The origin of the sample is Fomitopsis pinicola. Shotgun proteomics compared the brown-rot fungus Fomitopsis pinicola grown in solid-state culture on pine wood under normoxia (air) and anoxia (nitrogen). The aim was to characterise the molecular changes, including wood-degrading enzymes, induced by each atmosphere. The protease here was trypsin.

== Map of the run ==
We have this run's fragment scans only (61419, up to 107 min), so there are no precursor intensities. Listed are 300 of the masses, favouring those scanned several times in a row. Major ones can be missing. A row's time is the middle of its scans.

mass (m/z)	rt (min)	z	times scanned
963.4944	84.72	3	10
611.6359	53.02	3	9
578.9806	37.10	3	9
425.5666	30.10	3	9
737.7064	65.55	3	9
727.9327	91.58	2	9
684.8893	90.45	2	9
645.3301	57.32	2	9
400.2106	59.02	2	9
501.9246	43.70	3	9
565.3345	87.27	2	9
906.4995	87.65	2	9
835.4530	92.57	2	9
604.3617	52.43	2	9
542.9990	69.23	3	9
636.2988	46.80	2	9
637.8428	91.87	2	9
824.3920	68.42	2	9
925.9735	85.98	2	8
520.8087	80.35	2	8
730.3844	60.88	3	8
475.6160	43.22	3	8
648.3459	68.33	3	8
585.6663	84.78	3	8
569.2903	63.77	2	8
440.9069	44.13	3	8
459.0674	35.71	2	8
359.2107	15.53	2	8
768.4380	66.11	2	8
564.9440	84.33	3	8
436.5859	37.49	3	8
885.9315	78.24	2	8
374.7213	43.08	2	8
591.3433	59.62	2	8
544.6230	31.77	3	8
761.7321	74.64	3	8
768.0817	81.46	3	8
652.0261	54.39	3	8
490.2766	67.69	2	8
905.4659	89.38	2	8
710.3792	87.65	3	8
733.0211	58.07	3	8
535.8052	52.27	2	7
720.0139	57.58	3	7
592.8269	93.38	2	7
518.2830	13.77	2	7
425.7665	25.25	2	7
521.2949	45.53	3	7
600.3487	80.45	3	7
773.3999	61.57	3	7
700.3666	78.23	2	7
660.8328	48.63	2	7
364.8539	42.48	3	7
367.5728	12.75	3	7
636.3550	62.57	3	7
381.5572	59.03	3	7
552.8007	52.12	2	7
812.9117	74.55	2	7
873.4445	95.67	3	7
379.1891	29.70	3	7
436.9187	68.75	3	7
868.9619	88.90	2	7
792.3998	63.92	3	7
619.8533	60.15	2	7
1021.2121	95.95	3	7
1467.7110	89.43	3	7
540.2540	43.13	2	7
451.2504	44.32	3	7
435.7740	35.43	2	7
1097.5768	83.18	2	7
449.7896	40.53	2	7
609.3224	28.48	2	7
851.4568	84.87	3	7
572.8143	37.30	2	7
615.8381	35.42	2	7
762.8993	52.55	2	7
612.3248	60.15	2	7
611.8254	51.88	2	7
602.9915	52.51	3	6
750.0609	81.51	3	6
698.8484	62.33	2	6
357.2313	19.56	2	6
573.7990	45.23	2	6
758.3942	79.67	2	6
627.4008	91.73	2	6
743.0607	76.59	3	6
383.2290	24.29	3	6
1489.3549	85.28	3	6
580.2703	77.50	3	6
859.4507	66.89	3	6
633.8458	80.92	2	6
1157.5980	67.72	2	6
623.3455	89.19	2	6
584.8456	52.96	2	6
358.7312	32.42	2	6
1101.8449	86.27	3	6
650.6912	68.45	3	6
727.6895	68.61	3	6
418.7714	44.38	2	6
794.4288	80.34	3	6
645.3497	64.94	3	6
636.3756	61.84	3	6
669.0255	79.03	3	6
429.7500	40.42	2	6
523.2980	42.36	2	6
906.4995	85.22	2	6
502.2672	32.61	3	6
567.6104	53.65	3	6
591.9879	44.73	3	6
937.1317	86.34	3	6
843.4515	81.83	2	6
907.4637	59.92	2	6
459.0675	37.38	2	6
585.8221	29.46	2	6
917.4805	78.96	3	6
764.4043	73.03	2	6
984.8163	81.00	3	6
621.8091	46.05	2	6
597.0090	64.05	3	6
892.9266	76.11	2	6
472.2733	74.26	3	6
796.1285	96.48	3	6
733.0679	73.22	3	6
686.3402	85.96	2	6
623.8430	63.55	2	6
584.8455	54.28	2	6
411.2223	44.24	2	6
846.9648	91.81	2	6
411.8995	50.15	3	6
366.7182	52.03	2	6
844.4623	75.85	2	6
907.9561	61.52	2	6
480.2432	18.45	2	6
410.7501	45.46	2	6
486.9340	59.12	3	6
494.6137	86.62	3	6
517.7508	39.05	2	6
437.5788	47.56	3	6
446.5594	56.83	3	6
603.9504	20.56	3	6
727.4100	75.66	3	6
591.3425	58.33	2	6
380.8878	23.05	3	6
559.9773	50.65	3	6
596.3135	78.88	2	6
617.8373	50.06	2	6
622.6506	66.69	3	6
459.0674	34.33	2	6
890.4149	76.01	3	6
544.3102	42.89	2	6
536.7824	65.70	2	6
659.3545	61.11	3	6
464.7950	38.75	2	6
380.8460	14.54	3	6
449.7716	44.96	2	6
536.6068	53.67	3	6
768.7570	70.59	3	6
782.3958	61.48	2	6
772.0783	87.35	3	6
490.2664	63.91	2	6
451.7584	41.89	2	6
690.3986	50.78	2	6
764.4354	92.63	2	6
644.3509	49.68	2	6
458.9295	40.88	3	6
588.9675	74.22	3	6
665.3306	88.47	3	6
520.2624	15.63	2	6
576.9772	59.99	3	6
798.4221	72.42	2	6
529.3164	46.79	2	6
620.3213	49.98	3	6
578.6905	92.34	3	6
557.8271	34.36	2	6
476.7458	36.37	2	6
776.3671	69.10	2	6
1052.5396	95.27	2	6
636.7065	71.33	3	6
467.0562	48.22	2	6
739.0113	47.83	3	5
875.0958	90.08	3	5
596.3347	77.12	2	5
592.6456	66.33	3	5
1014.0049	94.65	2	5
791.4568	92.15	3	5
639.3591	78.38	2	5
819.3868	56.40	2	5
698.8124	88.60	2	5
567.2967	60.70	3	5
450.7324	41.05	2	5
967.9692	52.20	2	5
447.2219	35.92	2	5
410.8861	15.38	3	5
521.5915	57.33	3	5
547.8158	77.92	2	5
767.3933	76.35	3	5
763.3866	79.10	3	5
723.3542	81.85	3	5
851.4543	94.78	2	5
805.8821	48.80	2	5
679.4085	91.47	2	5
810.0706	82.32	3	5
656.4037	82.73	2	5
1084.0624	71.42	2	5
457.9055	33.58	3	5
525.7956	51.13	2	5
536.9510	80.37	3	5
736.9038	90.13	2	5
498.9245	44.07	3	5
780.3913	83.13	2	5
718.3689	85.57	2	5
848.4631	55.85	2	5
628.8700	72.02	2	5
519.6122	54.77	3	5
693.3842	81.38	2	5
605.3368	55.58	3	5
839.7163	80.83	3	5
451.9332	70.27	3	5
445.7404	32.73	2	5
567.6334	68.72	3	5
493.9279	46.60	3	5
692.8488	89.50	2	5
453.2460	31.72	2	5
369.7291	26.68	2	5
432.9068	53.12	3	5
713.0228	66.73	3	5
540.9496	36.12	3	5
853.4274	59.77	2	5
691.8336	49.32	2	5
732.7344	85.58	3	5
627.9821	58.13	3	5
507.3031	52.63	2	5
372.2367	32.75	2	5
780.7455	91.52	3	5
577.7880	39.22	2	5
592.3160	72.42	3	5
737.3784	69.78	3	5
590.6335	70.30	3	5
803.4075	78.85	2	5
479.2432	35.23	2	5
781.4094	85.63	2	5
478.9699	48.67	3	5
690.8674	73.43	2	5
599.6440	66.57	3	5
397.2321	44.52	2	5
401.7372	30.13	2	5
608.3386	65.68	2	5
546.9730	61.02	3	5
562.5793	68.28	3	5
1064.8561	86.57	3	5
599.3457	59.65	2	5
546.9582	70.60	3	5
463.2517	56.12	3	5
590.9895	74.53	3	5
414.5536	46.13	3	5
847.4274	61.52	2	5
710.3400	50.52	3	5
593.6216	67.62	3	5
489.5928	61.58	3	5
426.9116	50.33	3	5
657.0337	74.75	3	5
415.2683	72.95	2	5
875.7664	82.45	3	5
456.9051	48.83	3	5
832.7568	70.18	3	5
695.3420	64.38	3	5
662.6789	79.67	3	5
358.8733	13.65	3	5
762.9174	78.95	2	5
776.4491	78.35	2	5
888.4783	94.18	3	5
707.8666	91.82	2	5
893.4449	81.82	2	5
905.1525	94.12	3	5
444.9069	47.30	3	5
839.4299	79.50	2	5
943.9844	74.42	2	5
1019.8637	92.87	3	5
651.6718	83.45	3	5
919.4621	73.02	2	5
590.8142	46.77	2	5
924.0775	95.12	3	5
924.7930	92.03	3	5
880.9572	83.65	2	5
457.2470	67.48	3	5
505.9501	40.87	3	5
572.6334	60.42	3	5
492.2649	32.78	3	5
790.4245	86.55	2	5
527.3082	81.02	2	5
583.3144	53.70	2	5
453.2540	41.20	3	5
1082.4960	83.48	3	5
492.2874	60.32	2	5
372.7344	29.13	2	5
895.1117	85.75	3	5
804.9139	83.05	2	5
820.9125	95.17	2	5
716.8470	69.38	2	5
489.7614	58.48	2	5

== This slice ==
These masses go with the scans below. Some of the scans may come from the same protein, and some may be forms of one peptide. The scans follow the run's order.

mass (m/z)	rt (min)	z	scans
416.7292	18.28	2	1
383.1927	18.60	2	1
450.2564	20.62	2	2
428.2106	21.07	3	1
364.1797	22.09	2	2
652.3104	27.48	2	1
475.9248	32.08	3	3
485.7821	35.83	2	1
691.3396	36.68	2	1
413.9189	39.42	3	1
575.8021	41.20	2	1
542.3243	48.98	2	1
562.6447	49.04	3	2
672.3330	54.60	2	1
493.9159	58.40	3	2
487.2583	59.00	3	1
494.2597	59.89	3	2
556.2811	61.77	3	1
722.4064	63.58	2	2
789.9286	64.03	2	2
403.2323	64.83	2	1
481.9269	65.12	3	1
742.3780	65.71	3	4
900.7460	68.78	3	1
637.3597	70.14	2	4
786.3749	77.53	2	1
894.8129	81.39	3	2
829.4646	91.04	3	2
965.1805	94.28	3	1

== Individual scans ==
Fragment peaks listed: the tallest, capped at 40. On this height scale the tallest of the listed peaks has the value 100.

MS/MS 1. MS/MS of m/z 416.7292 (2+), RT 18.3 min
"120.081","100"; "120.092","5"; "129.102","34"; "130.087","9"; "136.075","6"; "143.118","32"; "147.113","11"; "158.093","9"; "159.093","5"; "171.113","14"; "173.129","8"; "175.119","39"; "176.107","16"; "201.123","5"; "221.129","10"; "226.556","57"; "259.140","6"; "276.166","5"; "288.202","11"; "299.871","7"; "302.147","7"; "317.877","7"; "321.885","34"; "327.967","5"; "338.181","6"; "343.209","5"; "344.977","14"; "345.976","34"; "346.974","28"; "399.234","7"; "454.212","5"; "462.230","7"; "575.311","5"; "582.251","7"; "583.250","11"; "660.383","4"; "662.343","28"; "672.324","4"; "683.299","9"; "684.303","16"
Assignments: 143.12 (a2) | 158.09 (y1-NH3) | 171.11 (b2) | 175.12 (y1) | 462.23 (y4) | 575.31 (y5) | 662.34 (y6)
ID: AVSLAESR
Reliability: 0.75
Source protein: Argininosuccinate lyase (FOMPIDRAFT_1110671, S8ET75, Fomitopsis schrenkii), if the peptide is right

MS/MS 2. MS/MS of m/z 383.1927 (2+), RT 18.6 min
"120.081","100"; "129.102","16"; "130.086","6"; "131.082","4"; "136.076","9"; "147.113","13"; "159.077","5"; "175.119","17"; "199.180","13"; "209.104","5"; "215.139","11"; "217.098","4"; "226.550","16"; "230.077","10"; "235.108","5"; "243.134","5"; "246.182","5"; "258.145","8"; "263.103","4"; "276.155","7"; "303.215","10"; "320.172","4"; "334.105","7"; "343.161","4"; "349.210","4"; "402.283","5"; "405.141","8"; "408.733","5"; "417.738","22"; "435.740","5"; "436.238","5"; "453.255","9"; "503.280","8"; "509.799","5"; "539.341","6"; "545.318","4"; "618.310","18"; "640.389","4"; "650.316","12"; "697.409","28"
Assignments: none
ID: unknown

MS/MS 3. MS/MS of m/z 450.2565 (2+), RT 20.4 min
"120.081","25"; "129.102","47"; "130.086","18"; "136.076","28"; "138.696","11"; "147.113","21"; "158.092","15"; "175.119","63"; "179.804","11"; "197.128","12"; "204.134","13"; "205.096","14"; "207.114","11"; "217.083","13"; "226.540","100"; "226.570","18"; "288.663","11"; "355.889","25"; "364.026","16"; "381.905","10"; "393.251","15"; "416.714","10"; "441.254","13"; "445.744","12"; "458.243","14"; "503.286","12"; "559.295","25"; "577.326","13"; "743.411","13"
Assignments: none
ID: unknown

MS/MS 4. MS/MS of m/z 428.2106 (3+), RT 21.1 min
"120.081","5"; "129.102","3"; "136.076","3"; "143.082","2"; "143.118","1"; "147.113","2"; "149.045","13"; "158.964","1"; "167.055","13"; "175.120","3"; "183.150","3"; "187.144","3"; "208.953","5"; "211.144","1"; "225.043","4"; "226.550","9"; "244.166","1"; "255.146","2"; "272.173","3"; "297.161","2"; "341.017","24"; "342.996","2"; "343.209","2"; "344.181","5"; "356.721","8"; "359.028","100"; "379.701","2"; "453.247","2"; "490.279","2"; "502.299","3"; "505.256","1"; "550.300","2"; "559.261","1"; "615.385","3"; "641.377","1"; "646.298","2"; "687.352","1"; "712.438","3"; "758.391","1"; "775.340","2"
Assignments: 120.08 (Imm-F) | 136.08 (Imm-Y) | 175.12 (y1) | 255.15 (y2-NH3) | 272.17 (y2) | 343.21 (y3) | 490.28 (y4) | 559.26 (b5-H2O) | 646.30 (b6-H2O) | 775.34 (b7-H2O)
ID: EAYRGSEFAPR
Reliability: 0.90
Source protein: Amidohydrolase-related domain-containing protein (FOMPIDRAFT_1128965, S8FFQ5, Fomitopsis schrenkii)

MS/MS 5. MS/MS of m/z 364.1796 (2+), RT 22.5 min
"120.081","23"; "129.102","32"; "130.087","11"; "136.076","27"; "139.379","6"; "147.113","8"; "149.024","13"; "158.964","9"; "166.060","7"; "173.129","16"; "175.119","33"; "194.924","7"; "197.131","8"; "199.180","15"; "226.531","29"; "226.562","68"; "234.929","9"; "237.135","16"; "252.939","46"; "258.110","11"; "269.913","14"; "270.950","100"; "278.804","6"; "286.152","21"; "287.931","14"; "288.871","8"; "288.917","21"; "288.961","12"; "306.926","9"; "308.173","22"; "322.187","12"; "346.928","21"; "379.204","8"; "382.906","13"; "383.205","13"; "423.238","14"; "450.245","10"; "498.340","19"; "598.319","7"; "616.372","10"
Assignments: 120.08 (Imm-F) | 136.08 (Imm-Y) | 175.12 (y1) | 322.19 (y2) | 379.20 (y3) | 450.25 (y4)
ID: GGYAGFR
Reliability: 0.75
Source protein: NADH:ubiquinone oxidoreductase intermediate-associated protein 30 domain-containing protein (FOMPIDRAFT_1128024, S8F7R2, Fomitopsis schrenkii), if the peptide is right

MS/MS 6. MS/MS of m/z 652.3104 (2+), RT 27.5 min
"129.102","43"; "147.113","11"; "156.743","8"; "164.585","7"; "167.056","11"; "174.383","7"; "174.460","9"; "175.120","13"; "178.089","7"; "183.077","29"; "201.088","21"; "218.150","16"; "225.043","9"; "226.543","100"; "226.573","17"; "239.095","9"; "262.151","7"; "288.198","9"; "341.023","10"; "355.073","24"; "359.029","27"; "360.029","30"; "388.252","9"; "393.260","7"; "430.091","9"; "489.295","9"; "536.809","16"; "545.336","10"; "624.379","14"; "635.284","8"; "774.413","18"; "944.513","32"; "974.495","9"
Assignments: 129.10 (y1-H2O) | 147.11 (y1) | 183.08 (b2-H2O) | 201.09 (b2) | 218.15 (y2) | 388.25 (y4) | 489.30 (y5) | 974.50 (y10)
ID: (+42.01)-SAENNDAATGIAK
Reliability: 0.99
Source protein: glutamate-5-semialdehyde dehydrogenase (FOMPIDRAFT_135963, S8ECU8, Fomitopsis schrenkii)

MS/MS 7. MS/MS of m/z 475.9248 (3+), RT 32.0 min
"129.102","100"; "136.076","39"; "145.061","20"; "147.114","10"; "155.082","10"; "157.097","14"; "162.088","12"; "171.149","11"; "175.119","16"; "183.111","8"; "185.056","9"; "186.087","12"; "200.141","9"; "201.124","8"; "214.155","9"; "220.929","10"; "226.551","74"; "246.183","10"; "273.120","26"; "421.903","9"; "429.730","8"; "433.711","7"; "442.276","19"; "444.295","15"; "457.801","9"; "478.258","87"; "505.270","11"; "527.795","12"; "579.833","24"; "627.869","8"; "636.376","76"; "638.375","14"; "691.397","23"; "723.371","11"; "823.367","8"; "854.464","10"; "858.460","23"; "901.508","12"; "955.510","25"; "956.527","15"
Assignments: 136.08 (Imm-Y) | 145.06 (b2) | 175.12 (y1) | 273.12 (b3) | 429.73 (y8²⁺) | 444.30 (y4) | 478.26 (y9²⁺) | 527.80 (y10²⁺) | 638.38 (y6) | 858.46 (y8) | 955.51 (y9)
ID: SGQVVPGYGHGVLR
Reliability: 0.99
Source protein: Citrate synthase (DAEQUDRAFT_377950, A0A165P3L1, Daedalea quercina)

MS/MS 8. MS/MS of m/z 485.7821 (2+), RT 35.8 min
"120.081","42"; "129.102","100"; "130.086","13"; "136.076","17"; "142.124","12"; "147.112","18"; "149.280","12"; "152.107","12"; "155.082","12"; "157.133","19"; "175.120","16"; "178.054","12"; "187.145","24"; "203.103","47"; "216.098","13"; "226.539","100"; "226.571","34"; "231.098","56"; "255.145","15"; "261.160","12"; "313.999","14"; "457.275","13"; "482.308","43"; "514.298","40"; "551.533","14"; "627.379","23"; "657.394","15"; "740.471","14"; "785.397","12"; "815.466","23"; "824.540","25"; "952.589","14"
Assignments: 129.10 (y1-H2O) | 130.09 (y1-NH3) | 147.11 (y1) | 203.10 (a2) | 231.10 (b2) | 261.16 (y3) | 457.28 (b4) | 514.30 (y6) | 627.38 (y7) | 740.47 (y8)
ID: TELIGPVGGK
Reliability: 0.99
Source protein: Argininosuccinate lyase (FOMPIDRAFT_1110671, S8ET75, Fomitopsis schrenkii)

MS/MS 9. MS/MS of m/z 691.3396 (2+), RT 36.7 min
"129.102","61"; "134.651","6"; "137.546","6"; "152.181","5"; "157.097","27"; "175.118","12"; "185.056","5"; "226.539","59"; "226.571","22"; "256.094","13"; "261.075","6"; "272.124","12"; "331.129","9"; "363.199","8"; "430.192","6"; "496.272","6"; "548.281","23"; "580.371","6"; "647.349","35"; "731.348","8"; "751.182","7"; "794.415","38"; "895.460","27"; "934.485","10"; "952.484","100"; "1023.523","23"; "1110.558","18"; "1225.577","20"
Assignments: 129.10 (a2) | 157.10 (b2) | 175.12 (y1) | 272.12 (b3) | 363.20 (y3) | 430.19 (b5) | 548.28 (y5) | 647.35 (y6) | 794.42 (y7) | 895.46 (y8) | 934.49 (y9-H2O) | 952.48 (y9) | 1023.52 (y10) | 1110.56 (y11) | 1225.58 (y12)
ID: GVDSAGTFVNASTR
Reliability: 0.99
Source protein: glutamate-5-semialdehyde dehydrogenase (FOMPIDRAFT_135963, S8ECU8, Fomitopsis schrenkii)

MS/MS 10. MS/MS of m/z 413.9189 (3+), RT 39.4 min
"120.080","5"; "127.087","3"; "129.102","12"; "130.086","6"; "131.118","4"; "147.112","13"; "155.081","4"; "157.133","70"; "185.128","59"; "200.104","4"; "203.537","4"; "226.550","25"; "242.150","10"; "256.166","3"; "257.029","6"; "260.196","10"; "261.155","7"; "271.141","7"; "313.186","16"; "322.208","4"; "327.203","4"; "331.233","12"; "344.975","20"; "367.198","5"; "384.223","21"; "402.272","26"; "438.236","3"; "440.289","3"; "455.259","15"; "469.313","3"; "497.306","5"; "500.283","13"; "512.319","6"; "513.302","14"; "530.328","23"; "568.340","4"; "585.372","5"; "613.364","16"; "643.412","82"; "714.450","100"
Compared with scan 8, the neutral mass is about 269.19 Da heavier. Shared peaks include scan 8's y1 and y3. Moved by the same mass: scan 8's b2 to 500.28 (b4 here).
Assignments: 127.09 (b2-NH3²⁺) | 129.10 (y1-H2O) | 130.09 (y1-NH3) | 147.11 (y1) | 261.16 (y3) | 500.28 (b4) | 585.37 (a5) | 613.36 (b5)
ID: RLTELIGPVGGK
Reliability: 0.90
Source protein: Argininosuccinate lyase (FOMPIDRAFT_1110671, S8ET75, Fomitopsis schrenkii)

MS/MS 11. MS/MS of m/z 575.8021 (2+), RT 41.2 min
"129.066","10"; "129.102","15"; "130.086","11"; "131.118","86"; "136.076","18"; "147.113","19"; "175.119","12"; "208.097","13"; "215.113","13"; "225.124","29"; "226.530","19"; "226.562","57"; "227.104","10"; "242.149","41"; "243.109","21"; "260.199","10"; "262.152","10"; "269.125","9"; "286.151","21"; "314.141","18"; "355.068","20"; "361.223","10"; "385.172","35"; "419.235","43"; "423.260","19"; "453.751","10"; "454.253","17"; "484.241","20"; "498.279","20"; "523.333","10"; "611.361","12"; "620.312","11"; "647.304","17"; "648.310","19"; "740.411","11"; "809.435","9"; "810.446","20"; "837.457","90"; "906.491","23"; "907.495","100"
Assignments: 129.07 (b2) | 175.12 (y1) | 215.11 (a4) | 243.11 (b4) | 262.15 (y2) | 286.15 (a5) | 314.14 (b5) | 361.22 (y3) | 419.24 (y7²⁺) | 498.28 (y4) | 611.36 (y5) | 740.41 (y6) | 837.46 (y7)
ID: AGGGAPEIHVSR
Reliability: 0.99
Source protein: T-complex protein 1 subunit delta (FOMPIDRAFT_1132484, S8DW79, Fomitopsis schrenkii)

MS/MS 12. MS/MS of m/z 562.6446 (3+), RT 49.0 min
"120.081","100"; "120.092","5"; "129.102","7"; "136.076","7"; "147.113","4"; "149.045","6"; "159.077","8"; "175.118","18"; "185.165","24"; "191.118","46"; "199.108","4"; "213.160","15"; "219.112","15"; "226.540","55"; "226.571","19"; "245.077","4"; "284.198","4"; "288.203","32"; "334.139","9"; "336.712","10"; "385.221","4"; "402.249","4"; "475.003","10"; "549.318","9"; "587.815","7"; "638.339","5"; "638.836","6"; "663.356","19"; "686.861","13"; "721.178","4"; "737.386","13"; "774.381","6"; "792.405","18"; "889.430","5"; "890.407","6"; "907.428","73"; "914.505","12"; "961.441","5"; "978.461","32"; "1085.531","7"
Assignments: 175.12 (y1) | 185.17 (a2) | 213.16 (b2) | 288.20 (y2) | 336.71 (y5²⁺) | 385.22 (y3-H2O) | 587.82 (y10²⁺) | 638.34 (y11²⁺) | 638.84 (y11²⁺ 13C) | 686.86 (y12²⁺) | 737.39 (y13²⁺)
ID: LVTPTSSNVDLRDIR
Reliability: 0.99
Source protein: T-complex protein 1 subunit delta (FOMPIDRAFT_1132484, S8DW79, Fomitopsis schrenkii)
Likely also present: FADENFNLR [z=2] - 219.11 (b2) | 334.14 (b3) | 402.25 (y3) | 549.32 (y4) | 663.36 (y5) | 792.41 (y6) | 907.43 (y7) | 978.46 (y8)

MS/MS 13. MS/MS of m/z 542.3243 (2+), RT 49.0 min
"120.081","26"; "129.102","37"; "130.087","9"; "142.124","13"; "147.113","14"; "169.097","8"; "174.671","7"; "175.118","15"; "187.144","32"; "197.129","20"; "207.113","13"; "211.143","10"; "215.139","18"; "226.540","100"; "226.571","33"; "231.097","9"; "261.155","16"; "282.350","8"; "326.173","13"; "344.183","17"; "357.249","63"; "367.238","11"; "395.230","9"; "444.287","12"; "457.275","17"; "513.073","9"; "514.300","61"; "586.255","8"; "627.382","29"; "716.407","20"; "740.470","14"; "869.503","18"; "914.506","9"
Relative to scan 8, this peptide measures about 113.08 Da heavier. Recurring here: scan 8's y1, y3, y6 and y8. Shifted by that mass: that scan's b2 to 344.18 (b3 here).
Assignments: 129.10 (y1-H2O) | 130.09 (y1-NH3) | 147.11 (y1) | 187.14 (a2) | 197.13 (b2-H2O) | 215.14 (b2) | 261.16 (y3) | 326.17 (b3-H2O) | 344.18 (b3) | 367.24 (int IGPV) | 457.28 (y5) | 514.30 (y6) | 627.38 (b6) | 740.47 (y8) | 869.50 (y9)
ID: LTELIGPVGGK
Reliability: 0.99
Source protein: Argininosuccinate lyase (FOMPIDRAFT_1110671, S8ET75, Fomitopsis schrenkii)

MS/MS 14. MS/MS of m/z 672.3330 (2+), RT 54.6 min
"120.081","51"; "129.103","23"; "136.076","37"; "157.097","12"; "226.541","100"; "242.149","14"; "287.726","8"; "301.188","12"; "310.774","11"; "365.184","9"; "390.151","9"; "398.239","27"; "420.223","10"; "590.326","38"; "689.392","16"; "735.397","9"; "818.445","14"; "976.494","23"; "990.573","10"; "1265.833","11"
Assignments: 120.08 (Imm-F) | 129.10 (int VG-CO) | 136.08 (Imm-Y) | 157.10 (int VG) | 420.22 (y4) | 590.33 (y6) | 689.39 (y7) | 818.45 (y8) | 976.49 (y10)
ID: YGFGTEVGISTGR
Reliability: 0.90
Source protein: glutamate-5-semialdehyde dehydrogenase (FOMPIDRAFT_135963, S8ECU8, Fomitopsis schrenkii)

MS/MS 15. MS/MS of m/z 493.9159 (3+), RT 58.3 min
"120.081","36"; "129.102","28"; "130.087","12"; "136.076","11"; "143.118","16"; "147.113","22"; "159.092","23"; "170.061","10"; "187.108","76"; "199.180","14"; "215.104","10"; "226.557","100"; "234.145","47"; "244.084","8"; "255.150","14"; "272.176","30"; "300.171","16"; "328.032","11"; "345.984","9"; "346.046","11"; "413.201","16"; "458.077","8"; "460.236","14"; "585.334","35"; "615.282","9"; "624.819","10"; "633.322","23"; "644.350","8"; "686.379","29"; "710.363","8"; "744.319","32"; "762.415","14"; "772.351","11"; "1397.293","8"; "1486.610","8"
Assignments: 120.08 (Imm-F) | 129.10 (y1-H2O) | 130.09 (y1-NH3) | 147.11 (y1) | 187.11 (a2) | 215.10 (b2) | 234.15 (y2) | 615.28 (b5) | 624.82 (y10-NH3²⁺) | 633.32 (y10²⁺) | 744.32 (b6)
ID: DVERDEIEFLSK
Reliability: 0.90
Source protein: T-complex protein 1 subunit delta (FOMPIDRAFT_1132484, S8DW79, Fomitopsis schrenkii)

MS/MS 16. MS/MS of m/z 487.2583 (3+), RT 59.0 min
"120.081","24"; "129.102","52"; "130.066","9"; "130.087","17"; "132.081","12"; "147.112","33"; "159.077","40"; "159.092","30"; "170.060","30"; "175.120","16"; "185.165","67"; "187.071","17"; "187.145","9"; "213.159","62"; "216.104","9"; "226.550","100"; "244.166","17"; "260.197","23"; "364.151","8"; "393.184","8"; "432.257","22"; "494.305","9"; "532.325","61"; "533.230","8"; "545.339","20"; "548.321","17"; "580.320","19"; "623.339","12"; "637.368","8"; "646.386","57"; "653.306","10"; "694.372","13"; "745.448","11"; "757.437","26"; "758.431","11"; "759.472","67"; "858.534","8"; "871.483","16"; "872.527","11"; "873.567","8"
Assignments: 120.08 (Imm-F) | 129.10 (y1-H2O) | 130.09 (y1-NH3) | 147.11 (y1) | 260.20 (y2) | 623.34 (y5) | 653.31 (b6) | 694.37 (y6)
ID: GIHPTM(+15.99)IAESFLK
Reliability: 0.90
Source protein: T-complex protein 1 subunit delta (FOMPIDRAFT_1132484, S8DW79, Fomitopsis schrenkii)

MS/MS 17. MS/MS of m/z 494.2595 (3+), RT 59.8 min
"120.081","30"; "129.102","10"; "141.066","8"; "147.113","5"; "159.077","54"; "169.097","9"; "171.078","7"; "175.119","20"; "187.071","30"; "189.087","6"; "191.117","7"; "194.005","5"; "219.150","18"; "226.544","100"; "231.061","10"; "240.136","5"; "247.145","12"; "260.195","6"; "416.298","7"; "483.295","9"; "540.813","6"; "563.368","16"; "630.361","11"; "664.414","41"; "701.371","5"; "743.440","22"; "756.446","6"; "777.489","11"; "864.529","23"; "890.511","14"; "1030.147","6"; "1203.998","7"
Assignments: 120.08 (Imm-F) | 159.08 (a2) | 171.08 (int TS-H2O) | 175.12 (y1) | 187.07 (b2) | 189.09 (int TS) | 231.06 (int DD) | 416.30 (y3) | 483.30 (y8²⁺) | 540.81 (y9²⁺) | 563.37 (y4) | 664.41 (y5) | 864.53 (y7)
ID: DAVDDTSLTFLKR
Reliability: 0.99
Source protein: T-complex protein 1 subunit delta (FOMPIDRAFT_1132484, S8DW79, Fomitopsis schrenkii)

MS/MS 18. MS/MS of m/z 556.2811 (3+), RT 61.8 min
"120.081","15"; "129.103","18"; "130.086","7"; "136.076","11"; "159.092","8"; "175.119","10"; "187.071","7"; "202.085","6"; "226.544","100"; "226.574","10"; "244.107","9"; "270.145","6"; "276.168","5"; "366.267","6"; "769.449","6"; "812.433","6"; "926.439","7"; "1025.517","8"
Assignments: 159.09 (Imm-W) | 175.12 (y1) | 187.07 (b2) | 276.17 (y2) | 926.44 (y8) | 1025.52 (y9)
ID: DAIGWVVNNGDHITR
Reliability: 0.90
Source protein: Alpha/beta hydrolase fold-3 domain-containing protein (FOMPIDRAFT_127511, S8FLK4, Fomitopsis schrenkii)

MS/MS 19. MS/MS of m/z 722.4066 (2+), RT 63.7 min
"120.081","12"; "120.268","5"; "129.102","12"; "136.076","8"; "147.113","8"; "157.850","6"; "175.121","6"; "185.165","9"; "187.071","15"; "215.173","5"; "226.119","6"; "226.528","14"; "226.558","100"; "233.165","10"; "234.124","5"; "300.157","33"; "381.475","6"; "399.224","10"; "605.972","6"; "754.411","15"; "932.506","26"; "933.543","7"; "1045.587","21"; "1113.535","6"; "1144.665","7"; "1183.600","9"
Assignments: 129.10 (y1-H2O) | 147.11 (y1) | 187.07 (b2) | 300.16 (b3) | 399.22 (b4) | 932.51 (y9) | 1045.59 (y10) | 1144.67 (y11)
ID: GELVITNDGATILK
Reliability: 0.90
Source protein: T-complex protein 1 subunit delta (FOMPIDRAFT_1132484, S8DW79, Fomitopsis schrenkii)

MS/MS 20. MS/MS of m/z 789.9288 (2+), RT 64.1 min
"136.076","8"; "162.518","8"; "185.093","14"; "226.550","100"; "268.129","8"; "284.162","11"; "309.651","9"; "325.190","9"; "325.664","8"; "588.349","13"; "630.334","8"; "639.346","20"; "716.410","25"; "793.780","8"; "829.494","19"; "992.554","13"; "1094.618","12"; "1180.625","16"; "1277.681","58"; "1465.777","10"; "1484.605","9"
Assignments: 136.08 (Imm-Y) | 185.09 (int PS) | 284.16 (b3-H2O) | 588.35 (y5) | 630.33 (y11-H2O²⁺) | 639.35 (y11²⁺) | 716.41 (y6) | 829.49 (y7) | 992.55 (y8) | 1180.63 (y10) | 1277.68 (y11)
ID: TSIPSTYIQAIQTR
Reliability: 0.90
Source protein: glutamate-5-semialdehyde dehydrogenase (FOMPIDRAFT_135963, S8ECU8, Fomitopsis schrenkii)

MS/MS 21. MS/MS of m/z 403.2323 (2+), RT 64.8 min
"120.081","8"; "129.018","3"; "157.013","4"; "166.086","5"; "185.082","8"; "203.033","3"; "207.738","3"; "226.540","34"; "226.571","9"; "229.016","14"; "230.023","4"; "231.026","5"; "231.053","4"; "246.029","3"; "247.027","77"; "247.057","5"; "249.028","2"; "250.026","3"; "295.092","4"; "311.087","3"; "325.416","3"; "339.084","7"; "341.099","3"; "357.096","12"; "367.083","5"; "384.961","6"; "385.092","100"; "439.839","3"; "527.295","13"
Assignments: 120.08 (Imm-F) | 166.09 (y1) | 527.30 (b5)
ID: RGVVDLF
Reliability: 0.90
Source protein: Amidohydrolase-related domain-containing protein (FOMPIDRAFT_1128965, S8FFQ5, Fomitopsis schrenkii)

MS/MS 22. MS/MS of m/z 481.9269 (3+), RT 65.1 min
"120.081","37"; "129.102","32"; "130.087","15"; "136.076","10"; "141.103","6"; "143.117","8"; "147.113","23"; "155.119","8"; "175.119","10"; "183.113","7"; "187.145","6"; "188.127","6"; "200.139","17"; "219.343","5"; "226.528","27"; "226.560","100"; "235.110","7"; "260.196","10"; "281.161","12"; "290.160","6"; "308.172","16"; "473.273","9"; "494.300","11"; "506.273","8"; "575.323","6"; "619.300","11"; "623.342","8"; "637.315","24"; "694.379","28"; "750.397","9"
Relative to scan 16, the neutral mass is about 15.99 Da lighter. The peaks in common include scan 16's y1, y2, y5 and y6. Shifted by that mass: scan 16's b6 to 637.32.
Assignments: 120.08 (Imm-F) | 129.10 (y1-H2O) | 130.09 (y1-NH3) | 143.12 (a2) | 147.11 (y1) | 235.11 (int SF) | 260.20 (y2) | 290.16 (b3-H2O) | 308.17 (b3) | 494.30 (y4) | 506.27 (b5) | 619.30 (b6-H2O) | 623.34 (y5) | 637.32 (b6) | 694.38 (y6) | 750.40 (b7)
ID: GIHPTMIAESFLK
Reliability: 0.99
Source protein: T-complex protein 1 subunit delta (FOMPIDRAFT_1132484, S8DW79, Fomitopsis schrenkii)

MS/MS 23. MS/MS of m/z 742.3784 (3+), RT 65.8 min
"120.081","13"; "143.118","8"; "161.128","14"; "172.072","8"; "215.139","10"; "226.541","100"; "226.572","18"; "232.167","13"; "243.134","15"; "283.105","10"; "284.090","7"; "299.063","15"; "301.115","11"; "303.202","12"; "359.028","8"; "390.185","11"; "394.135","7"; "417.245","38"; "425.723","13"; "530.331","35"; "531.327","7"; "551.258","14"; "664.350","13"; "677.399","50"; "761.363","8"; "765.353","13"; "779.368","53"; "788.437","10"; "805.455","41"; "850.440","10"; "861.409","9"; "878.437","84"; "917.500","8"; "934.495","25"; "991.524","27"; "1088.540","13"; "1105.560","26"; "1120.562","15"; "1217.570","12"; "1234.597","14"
Assignments: none
ID: unknown

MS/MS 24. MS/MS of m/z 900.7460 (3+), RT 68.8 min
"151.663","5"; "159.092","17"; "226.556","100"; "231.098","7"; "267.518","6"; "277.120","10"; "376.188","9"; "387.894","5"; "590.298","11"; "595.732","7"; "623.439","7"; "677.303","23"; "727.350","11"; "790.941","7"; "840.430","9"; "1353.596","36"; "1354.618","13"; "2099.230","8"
Assignments: 159.09 (Imm-W) | 231.10 (b2) | 376.19 (int FEV) | 590.30 (y5) | 677.30 (y12²⁺) | 727.35 (y6) | 840.43 (y7) | 1353.60 (y12)
ID: TEWEQGIFEVQPGDEDIHTANER
Reliability: 0.60
Source protein: Argininosuccinate lyase (FOMPIDRAFT_1110671, S8ET75, Fomitopsis schrenkii), if the peptide is right

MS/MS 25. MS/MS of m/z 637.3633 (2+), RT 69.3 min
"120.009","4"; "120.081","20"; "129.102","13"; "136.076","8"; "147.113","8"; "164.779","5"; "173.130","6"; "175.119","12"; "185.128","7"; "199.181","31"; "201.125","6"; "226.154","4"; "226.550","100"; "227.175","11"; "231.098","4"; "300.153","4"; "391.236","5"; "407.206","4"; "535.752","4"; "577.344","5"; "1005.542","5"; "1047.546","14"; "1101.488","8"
Assignments: 129.10 (y1-H2O) | 147.11 (y1) | 199.18 (a2) | 227.18 (b2) | 300.15 (int LAD) | 391.24 (y3) | 577.34 (y5) | 1047.55 (y10)
ID: ILADNGLSVIMK
Reliability: 0.90
Source protein: Amidohydrolase-related domain-containing protein (FOMPIDRAFT_1128965, S8FFQ5, Fomitopsis schrenkii)

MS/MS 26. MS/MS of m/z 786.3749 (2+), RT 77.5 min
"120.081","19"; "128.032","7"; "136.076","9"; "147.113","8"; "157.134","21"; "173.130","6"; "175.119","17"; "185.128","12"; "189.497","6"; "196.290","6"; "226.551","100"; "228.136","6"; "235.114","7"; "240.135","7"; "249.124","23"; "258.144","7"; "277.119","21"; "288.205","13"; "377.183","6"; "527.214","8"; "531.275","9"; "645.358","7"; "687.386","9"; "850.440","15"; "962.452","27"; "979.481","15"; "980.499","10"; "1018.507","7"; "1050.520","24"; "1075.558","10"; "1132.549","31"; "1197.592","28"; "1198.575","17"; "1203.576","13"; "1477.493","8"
Assignments: none
ID: unassigned

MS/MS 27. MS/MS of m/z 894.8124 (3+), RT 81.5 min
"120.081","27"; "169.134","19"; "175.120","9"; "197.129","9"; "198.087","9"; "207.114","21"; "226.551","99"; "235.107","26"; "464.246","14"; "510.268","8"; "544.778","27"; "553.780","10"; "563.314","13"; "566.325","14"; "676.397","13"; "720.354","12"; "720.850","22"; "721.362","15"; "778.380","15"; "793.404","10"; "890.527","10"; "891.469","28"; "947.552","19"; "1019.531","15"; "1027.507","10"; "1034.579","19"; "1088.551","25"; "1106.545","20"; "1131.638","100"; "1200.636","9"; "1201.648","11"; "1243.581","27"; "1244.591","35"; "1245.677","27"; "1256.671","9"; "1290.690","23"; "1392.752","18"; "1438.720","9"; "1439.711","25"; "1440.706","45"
Assignments: none
ID: unknown

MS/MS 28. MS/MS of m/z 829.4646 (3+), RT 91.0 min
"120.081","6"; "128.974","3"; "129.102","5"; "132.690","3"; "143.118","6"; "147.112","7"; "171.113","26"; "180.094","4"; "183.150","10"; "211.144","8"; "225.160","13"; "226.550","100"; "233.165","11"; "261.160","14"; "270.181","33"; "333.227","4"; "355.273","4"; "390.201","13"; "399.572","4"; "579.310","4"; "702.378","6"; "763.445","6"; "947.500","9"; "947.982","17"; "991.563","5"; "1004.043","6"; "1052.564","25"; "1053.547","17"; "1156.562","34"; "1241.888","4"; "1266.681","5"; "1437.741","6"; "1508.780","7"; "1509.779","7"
Assignments: 120.08 (Imm-F) | 129.10 (y1-H2O) | 143.12 (a2) | 147.11 (y1) | 171.11 (b2) | 270.18 (b3) | 763.45 (y6) | 947.50 (y19²⁺) | 991.56 (y8) | 1004.04 (y20²⁺) | 1052.56 (y21²⁺) | 1266.68 (y11) | 1437.74 (y13) | 1508.78 (y14) | 1509.78 (y14 13C)
ID: VAVLPLGSGALAGNGFALDR(+14.02)DFLAK
Reliability: 0.20
Alternative assignments: VAVLPLGSGALAGNGFALDRD(+14.02)FLAK, probability 0.15
Source protein: Argininosuccinate lyase (FOMPIDRAFT_1110671, S8ET75, Fomitopsis schrenkii), if the peptide is right

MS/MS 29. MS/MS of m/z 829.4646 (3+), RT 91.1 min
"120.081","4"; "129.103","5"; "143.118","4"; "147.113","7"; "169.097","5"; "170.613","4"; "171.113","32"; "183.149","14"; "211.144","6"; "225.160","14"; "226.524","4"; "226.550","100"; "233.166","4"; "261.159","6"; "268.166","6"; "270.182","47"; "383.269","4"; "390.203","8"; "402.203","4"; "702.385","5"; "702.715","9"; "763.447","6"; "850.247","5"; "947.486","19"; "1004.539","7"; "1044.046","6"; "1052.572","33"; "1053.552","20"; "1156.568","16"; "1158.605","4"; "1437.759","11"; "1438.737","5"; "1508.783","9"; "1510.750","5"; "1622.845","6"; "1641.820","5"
Assignments: 120.08 (Imm-F) | 129.10 (y1-H2O) | 143.12 (a2) | 147.11 (y1) | 171.11 (b2) | 183.15 (int LP-CO) | 211.14 (int LP) | 233.17 (int FL-CO) | 261.16 (int FL) | 268.17 (int PLG) | 270.18 (b3) | 383.27 (b4) | 763.45 (y6) | 947.49 (y19²⁺) | 1044.05 (y21-NH3²⁺) | 1052.57 (y21²⁺) | 1437.76 (y13) | 1508.78 (y14)
ID: VAVLPLGSGALAGNGFALDR(+14.02)DFLAK
Reliability: 0.20
Alternative assignments: VAVLPLGSGALAGNGFALDRD(+14.02)FLAK, probability 0.15
Source protein: Argininosuccinate lyase (FOMPIDRAFT_1110671, S8ET75, Fomitopsis schrenkii), if the peptide is right

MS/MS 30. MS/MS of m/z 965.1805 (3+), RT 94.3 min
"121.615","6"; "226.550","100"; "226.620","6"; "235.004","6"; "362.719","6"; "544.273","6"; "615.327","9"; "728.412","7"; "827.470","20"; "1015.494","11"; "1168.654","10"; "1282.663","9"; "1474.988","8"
Assignments: 544.27 (y6) | 615.33 (y7) | 728.41 (y8) | 827.47 (y9) | 1015.49 (b10) | 1168.65 (y12) | 1282.66 (y13)
ID: VGGTIEDTELVEGVVLNQNVVIAAGGPSR
Reliability: 0.90
Source protein: T-complex protein 1 subunit delta (FOMPIDRAFT_1132484, S8DW79, Fomitopsis schrenkii)

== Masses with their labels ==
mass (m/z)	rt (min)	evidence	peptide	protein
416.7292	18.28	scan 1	AVSLAESR (uncertain)	Argininosuccinate lyase (S8ET75), if the peptide is right
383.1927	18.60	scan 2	unknown	-
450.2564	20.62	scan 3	unknown	-
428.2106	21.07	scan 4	EAYRGSEFAPR	Amidohydrolase-related domain-containing protein (S8FFQ5)
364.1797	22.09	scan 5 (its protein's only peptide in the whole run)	GGYAGFR (uncertain)	NADH:ubiquinone oxidoreductase intermediate-associated protein 30 domain-containing protein (S8F7R2), if the peptide is right (rests on one peptide)
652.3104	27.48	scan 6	(+42.01)-SAENNDAATGIAK	glutamate-5-semialdehyde dehydrogenase (S8ECU8)
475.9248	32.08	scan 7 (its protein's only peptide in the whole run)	SGQVVPGYGHGVLR	Citrate synthase (A0A165P3L1) (rests on one peptide)
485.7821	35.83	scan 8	TELIGPVGGK	Argininosuccinate lyase (S8ET75)
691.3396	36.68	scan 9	GVDSAGTFVNASTR	glutamate-5-semialdehyde dehydrogenase (S8ECU8)
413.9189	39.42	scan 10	RLTELIGPVGGK	Argininosuccinate lyase (S8ET75)
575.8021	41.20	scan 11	AGGGAPEIHVSR	T-complex protein 1 subunit delta (S8DW79)
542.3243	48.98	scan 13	LTELIGPVGGK	Argininosuccinate lyase (S8ET75)
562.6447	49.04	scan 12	LVTPTSSNVDLRDIR	T-complex protein 1 subunit delta (S8DW79)
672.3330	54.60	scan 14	YGFGTEVGISTGR	glutamate-5-semialdehyde dehydrogenase (S8ECU8)
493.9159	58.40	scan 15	DVERDEIEFLSK	T-complex protein 1 subunit delta (S8DW79)
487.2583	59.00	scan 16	GIHPTM(+15.99)IAESFLK	T-complex protein 1 subunit delta (S8DW79)
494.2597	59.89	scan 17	DAVDDTSLTFLKR	T-complex protein 1 subunit delta (S8DW79)
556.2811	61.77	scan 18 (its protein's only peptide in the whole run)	DAIGWVVNNGDHITR	Alpha/beta hydrolase fold-3 domain-containing protein (S8FLK4) (rests on one peptide)
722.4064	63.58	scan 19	GELVITNDGATILK	T-complex protein 1 subunit delta (S8DW79)
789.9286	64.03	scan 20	TSIPSTYIQAIQTR	glutamate-5-semialdehyde dehydrogenase (S8ECU8)
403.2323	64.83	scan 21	RGVVDLF	Amidohydrolase-related domain-containing protein (S8FFQ5)
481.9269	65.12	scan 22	GIHPTMIAESFLK	T-complex protein 1 subunit delta (S8DW79)
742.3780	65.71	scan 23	unknown	-
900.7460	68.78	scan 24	TEWEQGIFEVQPGDEDIHTANER (uncertain)	Argininosuccinate lyase (S8ET75), if the peptide is right
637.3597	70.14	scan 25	ILADNGLSVIMK	Amidohydrolase-related domain-containing protein (S8FFQ5)
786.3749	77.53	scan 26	unknown	-
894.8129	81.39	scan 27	unknown	-
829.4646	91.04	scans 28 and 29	VAVLPLGSGALAGNGFALDR(+14.02)DFLAK (only a guess)	Argininosuccinate lyase (S8ET75), if the peptide is right
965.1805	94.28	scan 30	VGGTIEDTELVEGVVLNQNVVIAAGGPSR	T-complex protein 1 subunit delta (S8DW79)

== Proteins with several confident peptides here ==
- Scans 4, 21 and 25: 3 peptides of Amidohydrolase-related domain-containing protein (FOMPIDRAFT_1128965, S8FFQ5, Fomitopsis schrenkii). These scans cover residues 352-374 and 894-900 of its 900 residues.
- Scans 6, 9, 14 and 20: 4 peptides of glutamate-5-semialdehyde dehydrogenase (FOMPIDRAFT_135963, S8ECU8, Fomitopsis schrenkii). These scans cover residues 2-14, 178-191, 375-388 and 395-407 of its 463 residues.
- Scans 8, 10 and 13: 3 peptides of Argininosuccinate lyase (FOMPIDRAFT_1110671, S8ET75, Fomitopsis schrenkii). These scans cover residues 97-108 of its 465 residues. Scans 1, 24, 28 and 29 may belong here too.
- Scans 11, 12, 15, 16, 17, 19, 22 and 30: 7 peptides of T-complex protein 1 subunit delta (FOMPIDRAFT_1132484, S8DW79, Fomitopsis schrenkii). These scans cover residues 36-49, 97-109, 166-180, 185-213, 280-292, 300-311 and 395-406 of its 511 residues.